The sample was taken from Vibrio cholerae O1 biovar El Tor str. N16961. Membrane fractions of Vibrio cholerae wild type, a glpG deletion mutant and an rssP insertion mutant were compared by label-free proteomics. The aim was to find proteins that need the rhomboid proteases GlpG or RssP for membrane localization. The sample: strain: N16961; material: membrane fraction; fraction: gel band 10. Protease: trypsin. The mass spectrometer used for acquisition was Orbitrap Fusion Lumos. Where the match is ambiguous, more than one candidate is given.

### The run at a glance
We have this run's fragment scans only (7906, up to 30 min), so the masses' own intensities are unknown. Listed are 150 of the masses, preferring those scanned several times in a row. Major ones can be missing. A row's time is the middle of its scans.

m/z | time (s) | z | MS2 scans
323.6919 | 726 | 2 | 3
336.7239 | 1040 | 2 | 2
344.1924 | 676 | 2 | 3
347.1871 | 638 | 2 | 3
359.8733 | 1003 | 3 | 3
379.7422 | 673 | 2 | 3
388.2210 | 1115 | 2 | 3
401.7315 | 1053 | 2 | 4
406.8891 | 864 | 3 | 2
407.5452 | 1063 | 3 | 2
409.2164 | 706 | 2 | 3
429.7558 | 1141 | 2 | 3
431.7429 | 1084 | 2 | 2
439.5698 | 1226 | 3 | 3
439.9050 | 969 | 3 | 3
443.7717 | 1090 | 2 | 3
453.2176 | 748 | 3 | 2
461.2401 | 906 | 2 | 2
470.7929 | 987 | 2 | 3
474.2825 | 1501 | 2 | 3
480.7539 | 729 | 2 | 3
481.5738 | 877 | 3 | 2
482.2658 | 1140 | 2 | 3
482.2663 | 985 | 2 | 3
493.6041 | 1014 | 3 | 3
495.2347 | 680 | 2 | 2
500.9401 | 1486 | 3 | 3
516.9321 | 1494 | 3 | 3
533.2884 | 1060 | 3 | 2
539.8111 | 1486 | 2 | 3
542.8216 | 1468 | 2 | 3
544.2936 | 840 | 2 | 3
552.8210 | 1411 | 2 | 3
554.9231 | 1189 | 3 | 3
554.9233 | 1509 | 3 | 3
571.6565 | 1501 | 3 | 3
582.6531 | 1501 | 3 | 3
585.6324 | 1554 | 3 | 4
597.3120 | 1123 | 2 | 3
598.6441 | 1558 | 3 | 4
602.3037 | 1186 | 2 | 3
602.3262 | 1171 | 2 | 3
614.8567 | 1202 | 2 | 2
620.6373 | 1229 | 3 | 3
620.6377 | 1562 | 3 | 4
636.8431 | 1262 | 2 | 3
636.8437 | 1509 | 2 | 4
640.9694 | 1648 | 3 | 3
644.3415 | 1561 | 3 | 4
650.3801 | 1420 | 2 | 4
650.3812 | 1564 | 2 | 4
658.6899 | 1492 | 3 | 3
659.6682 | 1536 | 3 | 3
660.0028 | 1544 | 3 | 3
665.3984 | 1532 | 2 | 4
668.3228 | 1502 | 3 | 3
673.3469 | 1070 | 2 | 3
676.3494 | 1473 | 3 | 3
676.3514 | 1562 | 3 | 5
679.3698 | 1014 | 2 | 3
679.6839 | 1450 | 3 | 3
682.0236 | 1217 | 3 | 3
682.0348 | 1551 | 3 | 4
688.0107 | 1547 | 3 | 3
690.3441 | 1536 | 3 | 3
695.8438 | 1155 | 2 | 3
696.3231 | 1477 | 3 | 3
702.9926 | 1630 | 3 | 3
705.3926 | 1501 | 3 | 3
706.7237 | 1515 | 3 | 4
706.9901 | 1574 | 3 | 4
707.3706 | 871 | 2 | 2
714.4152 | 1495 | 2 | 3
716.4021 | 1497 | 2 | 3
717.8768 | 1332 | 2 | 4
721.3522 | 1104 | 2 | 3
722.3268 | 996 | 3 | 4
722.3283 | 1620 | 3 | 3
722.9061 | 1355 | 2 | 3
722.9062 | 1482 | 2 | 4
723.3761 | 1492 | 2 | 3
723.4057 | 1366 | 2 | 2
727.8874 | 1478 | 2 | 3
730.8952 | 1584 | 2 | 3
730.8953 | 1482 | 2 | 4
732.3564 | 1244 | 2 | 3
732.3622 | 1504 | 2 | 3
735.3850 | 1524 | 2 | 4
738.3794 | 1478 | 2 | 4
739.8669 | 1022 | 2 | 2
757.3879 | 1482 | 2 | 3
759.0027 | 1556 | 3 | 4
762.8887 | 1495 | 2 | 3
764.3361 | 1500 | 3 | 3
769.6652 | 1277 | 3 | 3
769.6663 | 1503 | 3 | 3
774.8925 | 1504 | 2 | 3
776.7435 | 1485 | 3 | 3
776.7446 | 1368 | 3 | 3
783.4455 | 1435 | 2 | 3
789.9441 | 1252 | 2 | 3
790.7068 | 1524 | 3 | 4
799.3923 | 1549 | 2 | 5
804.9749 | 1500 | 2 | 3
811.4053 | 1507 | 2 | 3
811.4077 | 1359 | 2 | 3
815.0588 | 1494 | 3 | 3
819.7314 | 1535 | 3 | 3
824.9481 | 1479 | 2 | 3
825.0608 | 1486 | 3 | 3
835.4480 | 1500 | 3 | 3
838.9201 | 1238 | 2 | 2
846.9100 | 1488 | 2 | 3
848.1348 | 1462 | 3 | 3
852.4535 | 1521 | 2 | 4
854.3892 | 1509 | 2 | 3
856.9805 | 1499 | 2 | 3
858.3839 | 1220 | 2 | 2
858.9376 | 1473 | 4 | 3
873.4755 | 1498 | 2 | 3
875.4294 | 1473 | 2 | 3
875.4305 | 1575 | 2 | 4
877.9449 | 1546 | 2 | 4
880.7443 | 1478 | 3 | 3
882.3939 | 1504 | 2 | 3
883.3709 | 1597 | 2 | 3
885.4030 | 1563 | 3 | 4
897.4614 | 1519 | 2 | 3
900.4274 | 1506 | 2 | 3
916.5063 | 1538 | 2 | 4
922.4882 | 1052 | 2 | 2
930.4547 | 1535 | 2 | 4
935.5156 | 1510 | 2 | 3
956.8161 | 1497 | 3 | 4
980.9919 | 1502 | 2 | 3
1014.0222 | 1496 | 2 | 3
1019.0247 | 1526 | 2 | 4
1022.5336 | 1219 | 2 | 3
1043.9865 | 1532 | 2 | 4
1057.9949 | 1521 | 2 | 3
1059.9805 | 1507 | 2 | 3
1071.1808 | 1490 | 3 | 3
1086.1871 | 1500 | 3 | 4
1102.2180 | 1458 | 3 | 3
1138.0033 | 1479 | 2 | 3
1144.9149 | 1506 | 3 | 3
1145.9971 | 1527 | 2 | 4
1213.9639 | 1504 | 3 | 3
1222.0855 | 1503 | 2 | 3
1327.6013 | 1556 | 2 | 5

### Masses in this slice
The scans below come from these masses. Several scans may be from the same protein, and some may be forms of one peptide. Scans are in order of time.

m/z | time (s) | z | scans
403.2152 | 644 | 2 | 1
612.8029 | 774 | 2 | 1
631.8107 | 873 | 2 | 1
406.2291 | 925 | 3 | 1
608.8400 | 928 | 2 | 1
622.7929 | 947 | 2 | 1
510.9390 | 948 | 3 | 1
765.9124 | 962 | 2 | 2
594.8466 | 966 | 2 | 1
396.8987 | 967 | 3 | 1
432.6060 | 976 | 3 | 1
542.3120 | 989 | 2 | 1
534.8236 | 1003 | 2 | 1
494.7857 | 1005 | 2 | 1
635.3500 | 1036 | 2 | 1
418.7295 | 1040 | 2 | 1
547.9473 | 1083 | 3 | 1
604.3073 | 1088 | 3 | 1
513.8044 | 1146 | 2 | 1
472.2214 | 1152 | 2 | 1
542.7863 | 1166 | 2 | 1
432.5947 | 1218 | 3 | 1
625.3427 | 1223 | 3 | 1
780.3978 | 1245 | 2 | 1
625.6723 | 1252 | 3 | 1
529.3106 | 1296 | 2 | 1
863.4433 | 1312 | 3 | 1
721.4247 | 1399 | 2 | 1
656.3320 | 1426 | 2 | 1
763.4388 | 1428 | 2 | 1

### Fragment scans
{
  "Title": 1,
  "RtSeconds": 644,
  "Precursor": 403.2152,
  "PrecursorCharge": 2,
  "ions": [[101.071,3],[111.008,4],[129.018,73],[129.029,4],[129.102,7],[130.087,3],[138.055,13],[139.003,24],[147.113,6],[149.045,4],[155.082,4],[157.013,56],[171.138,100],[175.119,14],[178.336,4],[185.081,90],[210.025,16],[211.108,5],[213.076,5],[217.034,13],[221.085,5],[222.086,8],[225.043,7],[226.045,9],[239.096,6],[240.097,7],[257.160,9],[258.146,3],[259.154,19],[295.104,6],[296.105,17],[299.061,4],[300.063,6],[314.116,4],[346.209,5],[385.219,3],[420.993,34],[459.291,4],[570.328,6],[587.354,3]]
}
Rank 1: AM(ox)QLAQK (very likely, 90%)
Fragment matches:
m/z 101.07: imm Q
m/z 129.10: y1-H2O
m/z 130.09: y1-NH3
m/z 147.11: y1
m/z 155.08: b2-CH4SO
m/z 257.16: y2-H2O
m/z 258.15: y2-NH3
m/z 346.21: y3
m/z 459.29: y4
m/z 570.33: y5-NH3
m/z 587.35: y5

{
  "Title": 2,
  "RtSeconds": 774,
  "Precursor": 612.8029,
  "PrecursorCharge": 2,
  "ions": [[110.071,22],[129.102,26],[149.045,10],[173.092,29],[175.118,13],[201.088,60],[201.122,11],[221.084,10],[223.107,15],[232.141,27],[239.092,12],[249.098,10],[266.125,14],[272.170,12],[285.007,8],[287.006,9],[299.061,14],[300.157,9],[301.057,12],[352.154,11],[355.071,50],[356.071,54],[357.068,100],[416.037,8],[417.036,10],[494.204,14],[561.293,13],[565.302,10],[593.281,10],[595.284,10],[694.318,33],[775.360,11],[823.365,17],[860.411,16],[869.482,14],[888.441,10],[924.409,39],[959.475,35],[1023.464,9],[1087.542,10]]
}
Rank 1: HQAIDVEQER (near certain, 99%)
Fragment matches:
m/z 110.07: imm H
m/z 175.12: y1
m/z 249.10: b2-NH3
m/z 266.13: b2
m/z 775.36: y6
m/z 888.44: y7
m/z 959.48: y8
m/z 1087.54: y9

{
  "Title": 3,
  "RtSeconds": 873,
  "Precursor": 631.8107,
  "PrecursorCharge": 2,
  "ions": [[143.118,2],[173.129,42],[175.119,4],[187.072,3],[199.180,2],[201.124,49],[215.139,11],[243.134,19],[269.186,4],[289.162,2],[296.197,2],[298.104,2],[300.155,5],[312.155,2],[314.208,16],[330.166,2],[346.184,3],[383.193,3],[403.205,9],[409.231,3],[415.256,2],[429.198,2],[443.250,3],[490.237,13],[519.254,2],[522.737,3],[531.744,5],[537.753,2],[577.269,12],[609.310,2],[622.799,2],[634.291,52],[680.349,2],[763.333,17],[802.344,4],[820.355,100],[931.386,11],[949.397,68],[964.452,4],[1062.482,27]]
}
Rank 1: AVQSMNISQER (very likely, 90%)
Fragment matches:
m/z 143.12: a2
m/z 175.12: y1
m/z 519.25: y4
m/z 537.75: y9-H2O^2
m/z 622.80: parent-H2O^2
m/z 964.45: y8
Probably mixed in: SLLEGEGSSGGGGR (2+, m/z 631.80): b2 201.12, y3 289.16, b3 314.21, y4 346.18, y5 403.21, b4 443.25, y6 490.24, y7 577.27, y8 634.29, y9 763.33, y10 820.36, y11 949.40, y12 1062.48

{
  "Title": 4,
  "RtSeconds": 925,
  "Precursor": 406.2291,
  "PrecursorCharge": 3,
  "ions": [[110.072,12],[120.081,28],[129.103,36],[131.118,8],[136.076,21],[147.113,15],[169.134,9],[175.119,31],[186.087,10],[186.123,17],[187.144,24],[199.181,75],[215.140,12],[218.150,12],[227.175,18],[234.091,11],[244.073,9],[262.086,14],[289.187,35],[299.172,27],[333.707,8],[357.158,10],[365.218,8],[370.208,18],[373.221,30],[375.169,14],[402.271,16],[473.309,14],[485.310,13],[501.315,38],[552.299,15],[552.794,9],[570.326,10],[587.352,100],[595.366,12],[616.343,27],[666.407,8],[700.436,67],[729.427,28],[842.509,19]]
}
Rank 1: IC(cam)TLLDKPTR (near certain, 98%)
Fragment matches:
m/z 175.12: y1
m/z 357.16: b3-H2O
m/z 365.22: y6^2
m/z 373.22: y3
m/z 375.17: b3
m/z 501.32: y4
m/z 552.30: y9^2
m/z 616.34: y5
m/z 729.43: y6
m/z 842.51: y7

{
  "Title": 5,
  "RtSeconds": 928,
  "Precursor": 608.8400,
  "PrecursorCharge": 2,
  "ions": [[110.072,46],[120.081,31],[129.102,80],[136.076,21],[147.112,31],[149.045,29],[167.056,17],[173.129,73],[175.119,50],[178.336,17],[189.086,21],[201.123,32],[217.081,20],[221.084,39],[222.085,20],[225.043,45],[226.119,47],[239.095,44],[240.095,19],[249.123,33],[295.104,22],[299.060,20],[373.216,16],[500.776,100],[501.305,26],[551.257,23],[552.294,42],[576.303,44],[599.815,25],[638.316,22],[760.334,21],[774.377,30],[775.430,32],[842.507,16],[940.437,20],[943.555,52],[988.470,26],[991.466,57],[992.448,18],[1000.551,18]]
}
The same neutral mass as scan 4, in a different charge state and at about the same time. The peaks in common include that scan's y1, y3, y4, y7 and y9^2.
Rank 1: IC(cam)TLLDKPTR (near certain, 99%)
Fragment matches:
m/z 175.12: y1
m/z 373.22: y3
m/z 501.31: y4
m/z 552.29: y9^2
m/z 842.51: y7
m/z 943.56: y8

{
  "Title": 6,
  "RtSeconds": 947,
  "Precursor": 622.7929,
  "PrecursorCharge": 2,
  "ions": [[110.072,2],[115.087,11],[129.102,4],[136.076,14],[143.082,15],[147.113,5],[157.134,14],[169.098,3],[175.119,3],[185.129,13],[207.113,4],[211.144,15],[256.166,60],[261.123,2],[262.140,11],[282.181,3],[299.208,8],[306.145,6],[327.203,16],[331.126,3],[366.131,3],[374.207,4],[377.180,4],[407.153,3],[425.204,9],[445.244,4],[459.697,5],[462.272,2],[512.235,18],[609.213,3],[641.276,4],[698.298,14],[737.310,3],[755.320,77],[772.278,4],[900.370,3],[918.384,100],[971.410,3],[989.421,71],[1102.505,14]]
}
Rank 1: AALAYGGESYDK (near certain, 99%)
Fragment matches:
m/z 115.09: a2
m/z 129.10: y1-H2O
m/z 136.08: imm Y
m/z 143.08: b2
m/z 147.11: y1
m/z 157.13: internal AL-CO
m/z 185.13: internal AL
m/z 256.17: b3
m/z 262.14: y2
m/z 299.21: a4
m/z 327.20: b4
m/z 331.13: internal GGES
m/z 366.13: internal SYD
m/z 425.20: y3
m/z 459.70: y8^2
m/z 512.24: y4
m/z 641.28: y5
m/z 698.30: y6
m/z 737.31: y7-H2O
m/z 755.32: y7
m/z 900.37: y8-H2O
m/z 918.38: y8
m/z 971.41: y9-H2O
m/z 989.42: y9
m/z 1102.51: y10

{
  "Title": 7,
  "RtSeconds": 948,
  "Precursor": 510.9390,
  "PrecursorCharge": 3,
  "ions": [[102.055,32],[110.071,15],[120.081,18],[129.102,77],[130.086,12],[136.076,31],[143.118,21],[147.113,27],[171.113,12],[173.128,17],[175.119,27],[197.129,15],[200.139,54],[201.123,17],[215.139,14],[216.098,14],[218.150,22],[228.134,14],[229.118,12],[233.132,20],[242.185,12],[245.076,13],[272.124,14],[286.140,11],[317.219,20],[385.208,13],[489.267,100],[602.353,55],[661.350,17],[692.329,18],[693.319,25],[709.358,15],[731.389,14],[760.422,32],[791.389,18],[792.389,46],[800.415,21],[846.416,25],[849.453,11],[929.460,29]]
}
Rank 1: IKVESQDEIGDVAK (near certain, 99%)
Fragment matches:
m/z 102.06: imm E
m/z 129.10: y1-H2O
m/z 130.09: y1-NH3
m/z 147.11: y1
m/z 200.14: y2-H2O
m/z 201.12: y2-NH3
m/z 218.15: y2
m/z 242.19: b2
m/z 272.12: internal GDV
m/z 286.14: internal IGD
m/z 317.22: y3
m/z 385.21: internal IGDV
m/z 489.27: y5
m/z 602.35: y6
m/z 709.36: y13^2
m/z 731.39: y7
m/z 800.42: b7
m/z 846.42: y8
m/z 929.46: b8

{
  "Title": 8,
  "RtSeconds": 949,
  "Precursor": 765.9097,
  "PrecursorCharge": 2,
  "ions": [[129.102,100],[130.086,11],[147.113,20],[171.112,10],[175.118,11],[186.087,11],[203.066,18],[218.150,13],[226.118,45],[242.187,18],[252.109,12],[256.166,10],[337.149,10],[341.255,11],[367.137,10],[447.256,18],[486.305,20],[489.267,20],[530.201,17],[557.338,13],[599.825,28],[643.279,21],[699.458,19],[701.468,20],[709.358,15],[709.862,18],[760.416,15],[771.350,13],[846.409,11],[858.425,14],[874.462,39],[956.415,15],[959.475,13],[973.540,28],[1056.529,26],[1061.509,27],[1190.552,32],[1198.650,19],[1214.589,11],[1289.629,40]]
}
The same neutral mass as scan 7, in a different charge state and at about the same time. Recurring here: scan 7's b2, y1, y2, y5 and y13^2.
Rank 1: IKVESQDEIGDVAK (very likely, 90%)
Fragment matches:
m/z 129.10: y1-H2O
m/z 130.09: y1-NH3
m/z 147.11: y1
m/z 218.15: y2
m/z 242.19: b2
m/z 341.26: b3
m/z 489.27: y5
m/z 709.36: y13^2
m/z 709.86: y13^2 iso1
m/z 1061.51: y10
m/z 1190.55: y11
m/z 1214.59: b11
m/z 1289.63: y12
Probably mixed in: NHDYLQGQIGNPTGEDAPNKK (3+, m/z 766.04): b2 252.11, b3 367.14, y4 486.31, b4 530.20, y5 557.34, b5 643.28, y9 959.48, y10 1056.53

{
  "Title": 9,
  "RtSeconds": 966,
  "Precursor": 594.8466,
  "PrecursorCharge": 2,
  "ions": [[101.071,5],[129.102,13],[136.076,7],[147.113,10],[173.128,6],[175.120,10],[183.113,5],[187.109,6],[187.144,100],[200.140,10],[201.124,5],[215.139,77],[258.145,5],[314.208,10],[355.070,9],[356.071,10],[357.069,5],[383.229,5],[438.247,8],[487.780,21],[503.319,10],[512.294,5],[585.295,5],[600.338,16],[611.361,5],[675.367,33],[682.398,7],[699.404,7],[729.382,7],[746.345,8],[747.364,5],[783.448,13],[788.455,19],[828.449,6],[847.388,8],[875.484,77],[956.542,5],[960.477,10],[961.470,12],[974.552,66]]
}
Rank 1: TLVSLGDKVEK (near certain, 99%)
Fragment matches:
m/z 129.10: y1-H2O
m/z 147.11: y1
m/z 173.13: internal SL-CO
m/z 183.11: internal SL-H2O
m/z 187.11: internal VS
m/z 187.14: a2
m/z 201.12: internal SL
m/z 215.14: b2
m/z 258.15: y2-H2O
m/z 314.21: b3
m/z 383.23: b4-H2O
m/z 438.25: y8^2
m/z 487.78: y9^2
m/z 503.32: y4
m/z 600.34: y5-H2O
m/z 675.37: y6
m/z 788.46: y7
m/z 875.48: y8
m/z 956.54: y9-H2O
m/z 974.55: y9

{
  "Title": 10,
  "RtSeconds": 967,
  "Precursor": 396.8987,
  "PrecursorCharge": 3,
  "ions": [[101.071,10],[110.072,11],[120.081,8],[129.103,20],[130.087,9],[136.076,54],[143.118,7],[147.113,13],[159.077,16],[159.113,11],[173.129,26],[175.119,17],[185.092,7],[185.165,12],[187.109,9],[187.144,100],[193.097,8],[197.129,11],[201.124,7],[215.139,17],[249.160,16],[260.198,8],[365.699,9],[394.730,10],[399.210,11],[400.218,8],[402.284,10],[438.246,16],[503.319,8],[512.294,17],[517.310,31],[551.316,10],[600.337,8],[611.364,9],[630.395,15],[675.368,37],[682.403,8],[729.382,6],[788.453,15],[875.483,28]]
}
The same neutral mass as scan 9, in a different charge state and at about the same time. The peaks in common include scan 9's b2, y1, y4, y6, y7, y8 and y8^2.
Rank 1: TLVSLGDKVEK (near certain, 99%)
Fragment matches:
m/z 129.10: y1-H2O
m/z 130.09: y1-NH3
m/z 147.11: y1
m/z 159.11: internal VS-CO
m/z 173.13: internal SL-CO
m/z 187.11: internal VS
m/z 187.14: a2
m/z 197.13: b2-H2O
m/z 201.12: internal SL
m/z 215.14: b2
m/z 394.73: y7^2
m/z 400.22: internal GDKV
m/z 438.25: y8^2
m/z 503.32: y4
m/z 600.34: y5-H2O
m/z 675.37: y6
m/z 788.45: y7
m/z 875.48: y8
Probably mixed in: DAGYTAVISHR (3+, m/z 397.20): y1 175.12, y3 399.21, y4 512.29, y5 611.36, y6 682.40

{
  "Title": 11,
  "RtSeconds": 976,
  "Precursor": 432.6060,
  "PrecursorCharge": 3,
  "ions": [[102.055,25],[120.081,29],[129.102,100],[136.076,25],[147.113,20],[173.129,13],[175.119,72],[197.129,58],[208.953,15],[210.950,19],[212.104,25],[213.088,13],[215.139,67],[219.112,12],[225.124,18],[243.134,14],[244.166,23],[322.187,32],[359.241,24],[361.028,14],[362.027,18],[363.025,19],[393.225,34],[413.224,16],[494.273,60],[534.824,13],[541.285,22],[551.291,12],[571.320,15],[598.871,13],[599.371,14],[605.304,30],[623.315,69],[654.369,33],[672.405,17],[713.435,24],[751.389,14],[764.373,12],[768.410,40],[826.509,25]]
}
Rank 1: VKEILALREPK (very likely, 90%)
Fragment matches:
m/z 102.06: imm E
m/z 129.10: y1-H2O
m/z 147.11: y1
m/z 244.17: y2
m/z 534.82: y9^2
m/z 598.87: y10^2
m/z 599.37: y10^2 iso1
m/z 713.44: y6
m/z 826.51: y7

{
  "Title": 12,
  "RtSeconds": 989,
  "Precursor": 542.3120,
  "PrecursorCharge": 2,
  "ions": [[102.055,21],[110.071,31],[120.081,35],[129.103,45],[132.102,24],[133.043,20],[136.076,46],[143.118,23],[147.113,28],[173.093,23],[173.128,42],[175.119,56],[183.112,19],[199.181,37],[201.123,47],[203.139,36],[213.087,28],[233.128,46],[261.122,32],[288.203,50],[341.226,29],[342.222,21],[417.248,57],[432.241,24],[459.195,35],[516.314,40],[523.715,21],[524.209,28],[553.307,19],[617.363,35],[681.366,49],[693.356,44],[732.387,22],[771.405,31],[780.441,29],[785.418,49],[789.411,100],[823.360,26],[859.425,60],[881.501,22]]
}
Rank 1: KGPQAAQVTAL (near certain, 99%)
Fragment matches:
m/z 132.10: y1
m/z 203.14: y2
m/z 233.13: b5-NH3^2
m/z 432.24: b9-H2O^2
m/z 553.31: b6
m/z 681.37: b7
m/z 780.44: b8
m/z 881.50: b9
Probably mixed in: VHAHDENNEC(cam)GIGDTVEIR (4+, m/z 542.00): y1 175.12, y2 288.20, y3 417.25, y4 516.31, y5 617.36, y6 732.39, y7 789.41

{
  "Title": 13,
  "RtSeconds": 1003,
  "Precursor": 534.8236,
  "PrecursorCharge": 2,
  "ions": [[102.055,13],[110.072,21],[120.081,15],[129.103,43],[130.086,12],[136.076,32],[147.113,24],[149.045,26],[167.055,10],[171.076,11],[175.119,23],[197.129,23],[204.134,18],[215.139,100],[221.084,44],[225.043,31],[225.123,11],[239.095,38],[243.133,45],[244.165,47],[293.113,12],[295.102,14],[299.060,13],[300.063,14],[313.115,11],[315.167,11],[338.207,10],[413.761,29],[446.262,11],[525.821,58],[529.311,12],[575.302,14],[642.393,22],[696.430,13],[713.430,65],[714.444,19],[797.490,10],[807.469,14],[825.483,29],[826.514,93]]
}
Compared with scan 11, this peptide measures about 227.16 Da lighter. The peaks in common include that scan's y1, y2, y6 and y7.
Rank 1: EILALREPK (near certain, 99%)
Fragment matches:
m/z 102.06: a1
m/z 129.10: y1-H2O
m/z 130.09: y1-NH3
m/z 147.11: y1
m/z 215.14: a2
m/z 225.12: b2-H2O
m/z 243.13: b2
m/z 244.17: y2
m/z 338.21: b3-H2O
m/z 413.76: y7^2
m/z 525.82: parent-H2O^2
m/z 529.31: y4
m/z 642.39: y5
m/z 713.43: y6
m/z 797.49: a7
m/z 807.47: b7-H2O
m/z 825.48: b7
m/z 826.51: y7

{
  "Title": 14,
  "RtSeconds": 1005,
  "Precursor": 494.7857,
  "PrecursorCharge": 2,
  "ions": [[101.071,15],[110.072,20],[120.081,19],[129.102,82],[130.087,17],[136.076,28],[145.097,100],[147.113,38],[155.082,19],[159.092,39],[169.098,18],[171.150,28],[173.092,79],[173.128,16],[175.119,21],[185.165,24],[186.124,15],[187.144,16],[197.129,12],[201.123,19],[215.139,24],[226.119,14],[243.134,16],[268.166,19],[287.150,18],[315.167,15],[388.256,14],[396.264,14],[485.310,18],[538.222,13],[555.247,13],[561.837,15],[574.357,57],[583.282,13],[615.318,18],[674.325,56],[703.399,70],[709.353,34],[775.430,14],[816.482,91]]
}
Rank 1: TALESVQIK (near certain, 99%)
Fragment matches:
m/z 101.07: imm Q
m/z 129.10: y1-H2O
m/z 130.09: y1-NH3
m/z 145.10: a2
m/z 147.11: y1
m/z 155.08: b2-H2O
m/z 173.09: b2
m/z 215.14: internal LE-CO
m/z 243.13: internal LE
m/z 268.17: b3-H2O
m/z 315.17: internal SVQ
m/z 388.26: y3
m/z 574.36: y5
m/z 703.40: y6
m/z 816.48: y7

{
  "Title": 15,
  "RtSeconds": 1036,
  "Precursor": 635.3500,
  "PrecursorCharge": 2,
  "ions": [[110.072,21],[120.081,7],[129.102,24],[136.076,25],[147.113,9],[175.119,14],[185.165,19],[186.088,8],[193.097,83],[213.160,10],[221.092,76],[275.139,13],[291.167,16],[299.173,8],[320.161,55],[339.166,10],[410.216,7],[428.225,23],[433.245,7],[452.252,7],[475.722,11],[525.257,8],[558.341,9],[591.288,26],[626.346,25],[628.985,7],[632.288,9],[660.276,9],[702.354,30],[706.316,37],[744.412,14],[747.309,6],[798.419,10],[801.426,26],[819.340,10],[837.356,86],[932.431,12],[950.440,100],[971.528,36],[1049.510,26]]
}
Rank 1: QGIGLVAQQAER (very likely, 90%)
Fragment matches:
m/z 175.12: y1
m/z 186.09: b2
m/z 299.17: b3
m/z 339.17: b4-NH3
m/z 452.25: b5-NH3
m/z 626.35: parent-H2O^2
m/z 702.35: y6
m/z 801.43: y7
m/z 971.53: y9
Probably mixed in: GYVLMDYHSGK (2+, m/z 635.30): y1 147.11, b2 221.09, y3 291.17, b3 320.16, y4 428.23, b4 433.25, y5 591.29, y6 706.32, y7 837.36, y8 950.44, y9 1049.51

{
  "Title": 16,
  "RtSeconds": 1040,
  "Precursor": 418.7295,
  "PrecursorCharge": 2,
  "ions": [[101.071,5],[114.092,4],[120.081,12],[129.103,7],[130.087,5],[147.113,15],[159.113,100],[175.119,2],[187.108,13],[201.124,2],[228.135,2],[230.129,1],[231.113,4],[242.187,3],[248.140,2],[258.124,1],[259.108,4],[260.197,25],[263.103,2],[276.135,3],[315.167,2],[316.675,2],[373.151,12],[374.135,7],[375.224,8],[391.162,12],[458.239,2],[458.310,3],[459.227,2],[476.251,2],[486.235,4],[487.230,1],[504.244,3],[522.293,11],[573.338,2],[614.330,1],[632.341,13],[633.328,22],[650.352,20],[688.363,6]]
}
Rank 1: SVQFDIK (near certain, 99%)
Fragment matches:
m/z 101.07: imm Q
m/z 120.08: imm F
m/z 129.10: y1-H2O
m/z 130.09: y1-NH3
m/z 147.11: y1
m/z 159.11: a2
m/z 187.11: b2
m/z 228.14: internal VQ
m/z 242.19: y2-H2O
m/z 248.14: internal QF-CO
m/z 260.20: y2
m/z 263.10: internal FD
m/z 276.14: internal QF
m/z 315.17: b3
m/z 316.68: y5-H2O^2
m/z 375.22: y3
m/z 391.16: internal QFD
m/z 504.24: internal QFDI
m/z 522.29: y4
m/z 632.34: y5-H2O
m/z 633.33: y5-NH3
m/z 650.35: y5

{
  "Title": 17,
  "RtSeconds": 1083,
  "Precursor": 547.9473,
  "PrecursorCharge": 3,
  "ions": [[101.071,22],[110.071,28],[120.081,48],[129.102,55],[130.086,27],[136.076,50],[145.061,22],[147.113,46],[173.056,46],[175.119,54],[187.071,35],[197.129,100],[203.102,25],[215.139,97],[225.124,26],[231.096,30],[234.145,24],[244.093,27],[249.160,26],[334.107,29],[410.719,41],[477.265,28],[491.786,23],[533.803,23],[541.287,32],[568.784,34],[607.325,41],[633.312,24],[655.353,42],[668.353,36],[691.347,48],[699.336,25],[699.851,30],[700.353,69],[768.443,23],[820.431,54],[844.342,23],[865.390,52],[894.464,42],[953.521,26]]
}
Rank 1: EIGEM(ox)LNALHQGVSK (near certain, 99%)
Fragment matches:
m/z 101.07: imm Q
m/z 110.07: imm H
m/z 129.10: y1-H2O
m/z 130.09: y1-NH3
m/z 147.11: y1
m/z 215.14: a2
m/z 225.12: b2-H2O
m/z 234.15: y2
m/z 334.11: internal GEM(ox)
m/z 477.27: y9^2
m/z 533.80: y10^2
m/z 607.33: y11^2
m/z 655.35: y6
m/z 668.35: y13-CH4SO^2
m/z 691.35: y13-H2O^2
m/z 700.35: y13^2
m/z 768.44: y7
m/z 953.52: y9

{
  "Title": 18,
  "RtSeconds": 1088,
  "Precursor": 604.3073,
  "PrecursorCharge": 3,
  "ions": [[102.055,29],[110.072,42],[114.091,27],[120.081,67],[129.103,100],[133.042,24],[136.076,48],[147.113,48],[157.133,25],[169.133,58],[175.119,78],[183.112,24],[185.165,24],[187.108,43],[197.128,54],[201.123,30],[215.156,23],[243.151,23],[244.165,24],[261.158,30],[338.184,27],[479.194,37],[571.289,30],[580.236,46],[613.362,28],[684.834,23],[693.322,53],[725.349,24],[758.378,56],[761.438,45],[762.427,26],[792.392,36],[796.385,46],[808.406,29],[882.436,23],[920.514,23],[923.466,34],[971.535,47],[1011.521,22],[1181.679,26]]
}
Rank 1: VPVFYGHAEAVHVETR (toss-up, 60%); or SFQIGADNGEAVM(ox)LTLK picked at isotope +1 (long shot, 10%); or anything else (long shot, 30%)
The fragments do not clearly separate these candidates.
Fragment matches (top candidate):
m/z 102.06: imm E
m/z 110.07: imm H
m/z 120.08: imm F
m/z 136.08: imm Y
m/z 169.13: a2
m/z 175.12: y1
m/z 197.13: b2
m/z 571.29: y15^3
m/z 684.83: y12^2
m/z 923.47: y8-NH3
m/z 1011.52: y9

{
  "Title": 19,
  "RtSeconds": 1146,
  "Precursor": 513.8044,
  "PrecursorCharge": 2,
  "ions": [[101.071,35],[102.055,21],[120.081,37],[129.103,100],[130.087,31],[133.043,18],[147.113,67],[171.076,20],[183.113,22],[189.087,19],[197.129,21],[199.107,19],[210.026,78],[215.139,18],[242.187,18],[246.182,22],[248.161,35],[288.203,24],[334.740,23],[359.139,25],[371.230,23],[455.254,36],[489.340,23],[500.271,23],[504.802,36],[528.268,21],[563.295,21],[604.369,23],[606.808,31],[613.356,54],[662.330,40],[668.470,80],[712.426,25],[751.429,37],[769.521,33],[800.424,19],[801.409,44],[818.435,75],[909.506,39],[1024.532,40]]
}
Rank 1: C(cam)PTPVLLVK (near certain, 99%)
Fragment matches:
m/z 129.10: y1-H2O
m/z 130.09: y1-NH3
m/z 133.04: a1
m/z 147.11: y1
m/z 246.18: y2
m/z 334.74: y6^2
m/z 359.14: b3
m/z 504.80: parent-H2O^2
m/z 668.47: y6
m/z 769.52: y7
Probably mixed in: LKELEVQSTDGTFDKLTK (4+, m/z 513.78): b2 242.19, y2 248.16, b3 371.23, y4 489.34, y5 604.37, b5 613.36, b6 712.43, y8 909.51, y9 1024.53

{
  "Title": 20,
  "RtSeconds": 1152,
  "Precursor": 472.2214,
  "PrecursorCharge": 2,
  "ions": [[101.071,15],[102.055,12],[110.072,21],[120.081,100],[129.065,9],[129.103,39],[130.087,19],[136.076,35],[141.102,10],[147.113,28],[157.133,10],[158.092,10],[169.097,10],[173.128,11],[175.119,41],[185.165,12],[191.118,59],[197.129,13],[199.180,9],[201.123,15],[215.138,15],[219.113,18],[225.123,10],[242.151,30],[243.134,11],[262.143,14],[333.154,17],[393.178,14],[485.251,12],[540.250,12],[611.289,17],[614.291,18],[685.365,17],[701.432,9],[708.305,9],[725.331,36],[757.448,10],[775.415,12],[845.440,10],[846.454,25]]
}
Rank 1: AFNAFMDK (near certain, 99%)
Fragment matches:
m/z 120.08: imm F
m/z 129.10: y1-H2O
m/z 130.09: y1-NH3
m/z 147.11: y1
m/z 191.12: a2
m/z 219.11: b2
m/z 262.14: y2
m/z 333.15: b3
m/z 393.18: y3
m/z 540.25: y4
m/z 611.29: y5
m/z 708.31: y6-NH3
m/z 725.33: y6

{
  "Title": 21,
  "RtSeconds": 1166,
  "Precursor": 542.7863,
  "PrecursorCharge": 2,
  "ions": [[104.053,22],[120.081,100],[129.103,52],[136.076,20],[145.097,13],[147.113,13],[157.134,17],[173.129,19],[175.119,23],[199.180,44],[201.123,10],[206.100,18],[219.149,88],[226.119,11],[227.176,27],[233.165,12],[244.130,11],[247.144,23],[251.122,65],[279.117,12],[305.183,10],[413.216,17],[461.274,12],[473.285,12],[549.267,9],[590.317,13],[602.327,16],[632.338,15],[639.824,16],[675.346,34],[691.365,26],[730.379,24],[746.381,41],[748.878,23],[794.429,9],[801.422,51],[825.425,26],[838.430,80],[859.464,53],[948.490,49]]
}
Rank 1: FVFTEGVSAK (near certain, 99%)
Fragment matches:
m/z 120.08: imm F
m/z 129.10: y1-H2O
m/z 147.11: y1
m/z 201.12: y2-NH3
m/z 219.15: a2
m/z 226.12: internal GVS-H2O
m/z 244.13: internal GVS
m/z 247.14: b2
m/z 305.18: y3
m/z 461.27: y5
m/z 590.32: y6
m/z 691.37: y7
m/z 838.43: y8

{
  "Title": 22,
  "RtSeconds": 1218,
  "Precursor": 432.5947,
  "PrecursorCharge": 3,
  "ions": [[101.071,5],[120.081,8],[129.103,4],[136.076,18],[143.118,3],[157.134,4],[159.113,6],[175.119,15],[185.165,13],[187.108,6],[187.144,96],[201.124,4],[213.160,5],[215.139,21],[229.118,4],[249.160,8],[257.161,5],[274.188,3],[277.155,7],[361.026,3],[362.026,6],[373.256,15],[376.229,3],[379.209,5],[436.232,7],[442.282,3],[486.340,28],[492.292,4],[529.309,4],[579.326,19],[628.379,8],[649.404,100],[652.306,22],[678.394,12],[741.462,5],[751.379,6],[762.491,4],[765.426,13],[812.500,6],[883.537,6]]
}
Rank 1: LDALAAIVKPER (very likely, 90%)
Fragment matches:
m/z 175.12: y1
m/z 201.12: a2
m/z 229.12: b2
m/z 529.31: y4
m/z 628.38: y5
m/z 741.46: y6
m/z 812.50: y7
m/z 883.54: y8
Probably mixed in: TLYLVVR (2+, m/z 432.27): b2 215.14, y2 274.19, y3 373.26, y4 486.34, y5 649.40, y6 762.49

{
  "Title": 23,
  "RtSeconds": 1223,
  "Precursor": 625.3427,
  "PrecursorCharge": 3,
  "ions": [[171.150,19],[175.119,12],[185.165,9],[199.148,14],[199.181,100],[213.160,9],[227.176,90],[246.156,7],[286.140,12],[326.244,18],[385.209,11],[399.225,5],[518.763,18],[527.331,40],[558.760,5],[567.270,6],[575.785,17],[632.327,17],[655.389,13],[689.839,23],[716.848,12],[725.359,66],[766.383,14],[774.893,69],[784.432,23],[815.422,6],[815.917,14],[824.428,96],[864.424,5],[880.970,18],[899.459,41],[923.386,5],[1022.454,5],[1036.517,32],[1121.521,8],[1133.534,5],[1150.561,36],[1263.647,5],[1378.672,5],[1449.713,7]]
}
Rank 1: ILVVADINHDEQPALAR (near certain, 99%)
Fragment matches:
m/z 175.12: y1
m/z 185.17: internal LV-CO
m/z 199.18: a2
m/z 213.16: internal LV
m/z 227.18: b2
m/z 246.16: y2
m/z 286.14: internal VAD
m/z 326.24: b3
m/z 385.21: internal VVAD
m/z 399.23: internal VADI
m/z 518.76: y9^2
m/z 527.33: y5
m/z 567.27: y10-NH3^2
m/z 575.79: y10^2
m/z 632.33: y11^2
m/z 655.39: y6
m/z 689.84: y12^2
m/z 716.85: y13-NH3^2
m/z 725.36: y13^2
m/z 766.38: y14-NH3^2
m/z 774.89: y14^2
m/z 784.43: y7
m/z 815.42: y15-H2O^2
m/z 815.92: y15-NH3^2
m/z 824.43: y15^2
m/z 880.97: y16^2
m/z 899.46: y8
m/z 1036.52: y9
m/z 1133.53: y10-NH3
m/z 1150.56: y10
m/z 1263.65: y11
m/z 1378.67: y12
m/z 1449.71: y13

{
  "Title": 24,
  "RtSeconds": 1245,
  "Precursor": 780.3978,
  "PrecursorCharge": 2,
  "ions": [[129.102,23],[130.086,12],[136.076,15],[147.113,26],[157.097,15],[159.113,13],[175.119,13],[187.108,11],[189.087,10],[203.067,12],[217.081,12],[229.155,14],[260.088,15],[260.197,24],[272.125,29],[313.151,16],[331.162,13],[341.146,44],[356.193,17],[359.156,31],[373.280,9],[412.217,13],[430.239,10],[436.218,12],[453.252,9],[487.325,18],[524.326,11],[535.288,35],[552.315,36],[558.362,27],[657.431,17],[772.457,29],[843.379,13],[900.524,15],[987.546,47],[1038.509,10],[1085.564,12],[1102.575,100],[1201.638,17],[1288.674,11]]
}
Rank 1: VGDSVDSQDVANIIK (near certain, 99%)
Fragment matches:
m/z 129.10: a2
m/z 130.09: y1-NH3
m/z 147.11: y1
m/z 157.10: b2
m/z 159.11: internal SV-CO
m/z 187.11: internal SV
m/z 203.07: internal DS
m/z 260.09: internal GDS
m/z 260.20: y2
m/z 272.13: b3
m/z 331.16: a4
m/z 341.15: b4-H2O
m/z 359.16: b4
m/z 373.28: y3
m/z 487.33: y4
m/z 558.36: y5
m/z 657.43: y6
m/z 772.46: y7
m/z 900.52: y8
m/z 987.55: y9
m/z 1102.58: y10
m/z 1201.64: y11
m/z 1288.67: y12

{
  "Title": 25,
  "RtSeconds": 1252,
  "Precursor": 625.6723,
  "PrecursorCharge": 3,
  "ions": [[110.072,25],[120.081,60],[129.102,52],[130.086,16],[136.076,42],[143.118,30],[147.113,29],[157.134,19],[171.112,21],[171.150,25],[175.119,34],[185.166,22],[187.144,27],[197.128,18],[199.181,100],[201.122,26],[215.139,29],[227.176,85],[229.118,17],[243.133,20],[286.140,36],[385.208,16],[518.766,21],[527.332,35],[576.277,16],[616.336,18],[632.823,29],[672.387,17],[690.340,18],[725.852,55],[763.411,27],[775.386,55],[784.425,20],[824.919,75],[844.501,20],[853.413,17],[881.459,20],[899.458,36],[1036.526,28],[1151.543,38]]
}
Compared with scan 23, the neutral mass is about 0.99 Da heavier. The peaks in common include scan 23's b2, y1, y5, y7, y8, y9 and y9^2. Shifted by that mass, divided by the ion's charge: that scan's y10 to 1151.54, y10^2 to 576.28, y11^2 to 632.82, y12^2 to 690.34, y13^2 to 725.85.
Rank 1: ILVVADIN(deam)HDEQPALAR (near certain, 99%)
Fragment matches:
m/z 110.07: imm H
m/z 143.12: internal VA-CO
m/z 171.11: internal VA
m/z 175.12: y1
m/z 199.18: a2
m/z 227.18: b2
m/z 229.12: internal DI
m/z 286.14: internal VAD
m/z 385.21: internal VVAD
m/z 518.77: y9^2
m/z 527.33: y5
m/z 576.28: y10^2
m/z 632.82: y11^2
m/z 690.34: y12^2
m/z 725.85: y13^2
m/z 775.39: y14^2
m/z 784.43: y7
m/z 824.92: y15^2
m/z 881.46: y16^2
m/z 899.46: y8
m/z 1036.53: y9
m/z 1151.54: y10

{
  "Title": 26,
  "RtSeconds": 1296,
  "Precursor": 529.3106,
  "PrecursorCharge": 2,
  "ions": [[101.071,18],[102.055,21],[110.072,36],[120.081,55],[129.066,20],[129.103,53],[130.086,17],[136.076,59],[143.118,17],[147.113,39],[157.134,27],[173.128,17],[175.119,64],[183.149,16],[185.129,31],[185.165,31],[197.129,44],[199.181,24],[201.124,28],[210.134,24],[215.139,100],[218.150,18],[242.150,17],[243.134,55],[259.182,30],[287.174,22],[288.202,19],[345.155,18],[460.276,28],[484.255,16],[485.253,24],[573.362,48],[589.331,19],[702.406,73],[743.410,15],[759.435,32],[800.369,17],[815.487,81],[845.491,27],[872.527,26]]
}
Rank 1: EILEIELAK (near certain, 99%)
Fragment matches:
m/z 102.06: a1
m/z 129.10: y1-H2O
m/z 130.09: y1-NH3
m/z 147.11: y1
m/z 157.13: internal LA-CO
m/z 185.13: internal LA
m/z 201.12: y2-NH3
m/z 215.14: a2
m/z 218.15: y2
m/z 243.13: b2
m/z 460.28: y4
m/z 573.36: y5
m/z 702.41: y6
m/z 815.49: y7

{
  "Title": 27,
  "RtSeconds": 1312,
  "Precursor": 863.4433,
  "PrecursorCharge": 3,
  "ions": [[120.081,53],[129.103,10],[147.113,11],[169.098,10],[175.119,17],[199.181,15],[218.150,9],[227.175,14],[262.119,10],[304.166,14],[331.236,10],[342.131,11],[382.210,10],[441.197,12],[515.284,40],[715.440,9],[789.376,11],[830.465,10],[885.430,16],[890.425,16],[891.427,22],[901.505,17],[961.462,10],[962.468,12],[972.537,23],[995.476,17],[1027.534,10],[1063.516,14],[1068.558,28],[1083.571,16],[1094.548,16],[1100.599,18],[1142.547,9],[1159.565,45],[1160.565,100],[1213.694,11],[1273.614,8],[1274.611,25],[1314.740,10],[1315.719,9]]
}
Rank 1: HGLSEEQTLVQQGLPEDVIPEAAK (very likely, 90%)
Fragment matches:
m/z 129.10: y1-H2O
m/z 147.11: y1
m/z 218.15: y2
m/z 515.28: y5
m/z 995.48: b9
m/z 1068.56: y10
m/z 1094.55: b10

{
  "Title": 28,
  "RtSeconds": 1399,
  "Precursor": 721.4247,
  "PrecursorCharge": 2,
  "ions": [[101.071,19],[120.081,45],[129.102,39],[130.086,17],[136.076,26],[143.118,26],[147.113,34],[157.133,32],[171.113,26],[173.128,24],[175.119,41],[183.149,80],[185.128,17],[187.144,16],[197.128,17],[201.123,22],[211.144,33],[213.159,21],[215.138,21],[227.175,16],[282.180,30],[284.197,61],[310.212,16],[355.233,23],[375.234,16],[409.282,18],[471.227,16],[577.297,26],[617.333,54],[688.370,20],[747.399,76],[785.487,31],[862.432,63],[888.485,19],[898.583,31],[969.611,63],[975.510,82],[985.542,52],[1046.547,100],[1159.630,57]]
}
Rank 1: FDPIAINAGIIGIK (very likely, 90%)
Fragment matches:
m/z 120.08: imm F
m/z 129.10: y1-H2O
m/z 130.09: y1-NH3
m/z 147.11: y1
m/z 785.49: y8
m/z 898.58: y9
m/z 969.61: y10

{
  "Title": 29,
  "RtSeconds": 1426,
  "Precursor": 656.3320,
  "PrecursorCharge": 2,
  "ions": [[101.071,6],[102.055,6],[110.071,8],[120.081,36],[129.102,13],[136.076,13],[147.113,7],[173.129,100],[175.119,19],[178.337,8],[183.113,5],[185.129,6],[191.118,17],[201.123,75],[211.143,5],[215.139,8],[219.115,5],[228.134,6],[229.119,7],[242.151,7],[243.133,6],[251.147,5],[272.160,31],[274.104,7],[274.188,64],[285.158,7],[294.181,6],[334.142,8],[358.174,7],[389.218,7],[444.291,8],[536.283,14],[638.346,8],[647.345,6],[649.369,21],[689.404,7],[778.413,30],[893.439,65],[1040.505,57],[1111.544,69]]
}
Rank 1: SLAFDELFDVR (near certain, 99%)
Fragment matches:
m/z 102.06: imm E
m/z 120.08: imm F
m/z 173.13: a2
m/z 175.12: y1
m/z 183.11: b2-H2O
m/z 185.13: internal LA
m/z 191.12: internal AF-CO
m/z 201.12: b2
m/z 215.14: internal EL-CO
m/z 219.12: internal AF
m/z 243.13: internal EL
m/z 272.16: b3
m/z 274.19: y2
m/z 334.14: internal AFD
m/z 389.22: y3
m/z 536.28: y4
m/z 649.37: y5
m/z 778.41: y6
m/z 893.44: y7
m/z 1040.51: y8
m/z 1111.54: y9

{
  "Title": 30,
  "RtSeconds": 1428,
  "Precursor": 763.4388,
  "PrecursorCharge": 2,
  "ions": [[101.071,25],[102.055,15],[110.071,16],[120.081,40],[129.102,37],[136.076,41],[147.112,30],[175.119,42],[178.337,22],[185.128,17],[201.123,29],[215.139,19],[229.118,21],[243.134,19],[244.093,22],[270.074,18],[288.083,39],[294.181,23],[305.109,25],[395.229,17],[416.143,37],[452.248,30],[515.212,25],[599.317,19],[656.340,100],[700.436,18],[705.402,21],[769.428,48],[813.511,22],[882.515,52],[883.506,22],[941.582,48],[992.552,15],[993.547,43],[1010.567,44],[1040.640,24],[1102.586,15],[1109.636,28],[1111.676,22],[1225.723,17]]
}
Rank 1: GAATNAVQIAELLVR (near certain, 99%)
Fragment matches:
m/z 101.07: a2
m/z 102.06: imm E
m/z 175.12: y1
m/z 700.44: y6
m/z 813.51: y7
m/z 941.58: y8
m/z 1040.64: y9
m/z 1111.68: y10
m/z 1225.72: y11
Probably mixed in: DGDQVQLIGFGTFK (2+, m/z 762.89): y1 147.11, b3 288.08, y2 294.18, y3 395.23, b4 416.14, y4 452.25, b5 515.21, y5 599.32, y6 656.34, y7 769.43, y9 1010.57, y10 1109.64

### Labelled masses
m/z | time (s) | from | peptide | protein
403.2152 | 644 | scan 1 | AM(ox)QLAQK | UspA domain-containing protein (Q9KS28)
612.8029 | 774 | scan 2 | HQAIDVEQER | Cyclic nucleotide binding protein (Q9KSG5)
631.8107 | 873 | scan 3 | AVQSMNISQER | Methyl-accepting chemotaxis protein (Q9KVD0)
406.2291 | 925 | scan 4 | IC(cam)TLLDKPTR | Hypoxanthine phosphoribosyltransferase (Q9KUD7)
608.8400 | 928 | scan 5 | IC(cam)TLLDKPTR | Hypoxanthine phosphoribosyltransferase (Q9KUD7)
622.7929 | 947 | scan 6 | AALAYGGESYDK | rhlB
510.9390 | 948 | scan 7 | IKVESQDEIGDVAK | Methyl-accepting chemotaxis protein (Q9KVD0)
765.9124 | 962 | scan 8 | IKVESQDEIGDVAK | Methyl-accepting chemotaxis protein (Q9KVD0)
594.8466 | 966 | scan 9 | TLVSLGDKVEK | Succinylglutamate desuccinylase/Aspartoacylase catalytic domain-containing protein (Q9KPT0)
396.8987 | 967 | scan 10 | TLVSLGDKVEK | Succinylglutamate desuccinylase/Aspartoacylase catalytic domain-containing protein (Q9KPT0)
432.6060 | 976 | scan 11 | VKEILALREPK | Hypoxanthine phosphoribosyltransferase (Q9KUD7)
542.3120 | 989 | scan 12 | KGPQAAQVTAL | cspA
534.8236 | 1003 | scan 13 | EILALREPK | Hypoxanthine phosphoribosyltransferase (Q9KUD7)
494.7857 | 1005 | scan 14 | TALESVQIK | Methyl-accepting chemotaxis protein (Q9KVD0)
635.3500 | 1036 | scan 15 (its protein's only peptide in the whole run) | QGIGLVAQQAER | Biopolymer transport protein ExbB-related protein (Q9KRT8) (rests on one peptide)
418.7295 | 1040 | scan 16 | SVQFDIK | UspA domain-containing protein (Q9KS28)
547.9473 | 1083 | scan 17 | EIGEM(ox)LNALHQGVSK | Methyl-accepting chemotaxis protein (Q9KVD0)
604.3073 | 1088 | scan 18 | VPVFYGHAEAVHVETR (uncertain) | asd2, if the peptide is right
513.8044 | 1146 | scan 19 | C(cam)PTPVLLVK | UspA domain-containing protein (Q9KS28)
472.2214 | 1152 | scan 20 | AFNAFMDK | Methyl-accepting chemotaxis protein (Q9KVD0)
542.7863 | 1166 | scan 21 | FVFTEGVSAK | bamA
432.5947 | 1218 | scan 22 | LDALAAIVKPER | ychF
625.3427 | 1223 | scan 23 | ILVVADINHDEQPALAR | UspA domain-containing protein (Q9KS28)
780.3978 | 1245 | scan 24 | VGDSVDSQDVANIIK | bamA
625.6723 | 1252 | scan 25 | ILVVADIN(deam)HDEQPALAR | UspA domain-containing protein (Q9KS28)
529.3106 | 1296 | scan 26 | EILEIELAK | GTP pyrophosphokinase (H9L4Q9)
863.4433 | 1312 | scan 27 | HGLSEEQTLVQQGLPEDVIPEAAK | UspA domain-containing protein (Q9KS28)
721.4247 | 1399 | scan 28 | FDPIAINAGIIGIK | Succinylglutamate desuccinylase/Aspartoacylase catalytic domain-containing protein (Q9KPT0)
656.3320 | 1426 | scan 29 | SLAFDELFDVR | GTP pyrophosphokinase (H9L4Q9)
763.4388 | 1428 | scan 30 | GAATNAVQIAELLVR | asd2

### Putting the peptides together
- Scans 1, 16, 19, 23, 25 and 27: 5 peptides of UspA domain-containing protein (VC_1433, Q9KS28). These scans cover residues 7-30, 85-91, 140-148 and 237-260 of its 315 residues.
- Scans 3, 7, 8, 14, 17 and 20: 5 peptides of Methyl-accepting chemotaxis protein (VC_0216, Q9KVD0). These scans cover residues 260-281, 449-474 and 478-486 of its 564 residues.
- Scans 4, 5, 11 and 13: 3 peptides of Hypoxanthine phosphoribosyltransferase (VC_0585, Q9KUD7). These scans cover residues 110-120 and 124-133 of its 177 residues.
- Scans 9, 10 and 28: 2 peptides of Succinylglutamate desuccinylase/Aspartoacylase catalytic domain-containing protein (VC_2282, Q9KPT0). These scans cover residues 220-233 and 271-281 of its 362 residues.
- Scans 21 and 24: 2 peptides of Outer membrane protein assembly factor BamA (bamA, Q9KPW0). These scans cover residues 50-64 and 167-176 of its 803 residues.
- Scans 26 and 29: 2 peptides of GTP pyrophosphokinase (VC_2451, H9L4Q9). These scans cover residues 266-276 and 507-515 of its 738 residues.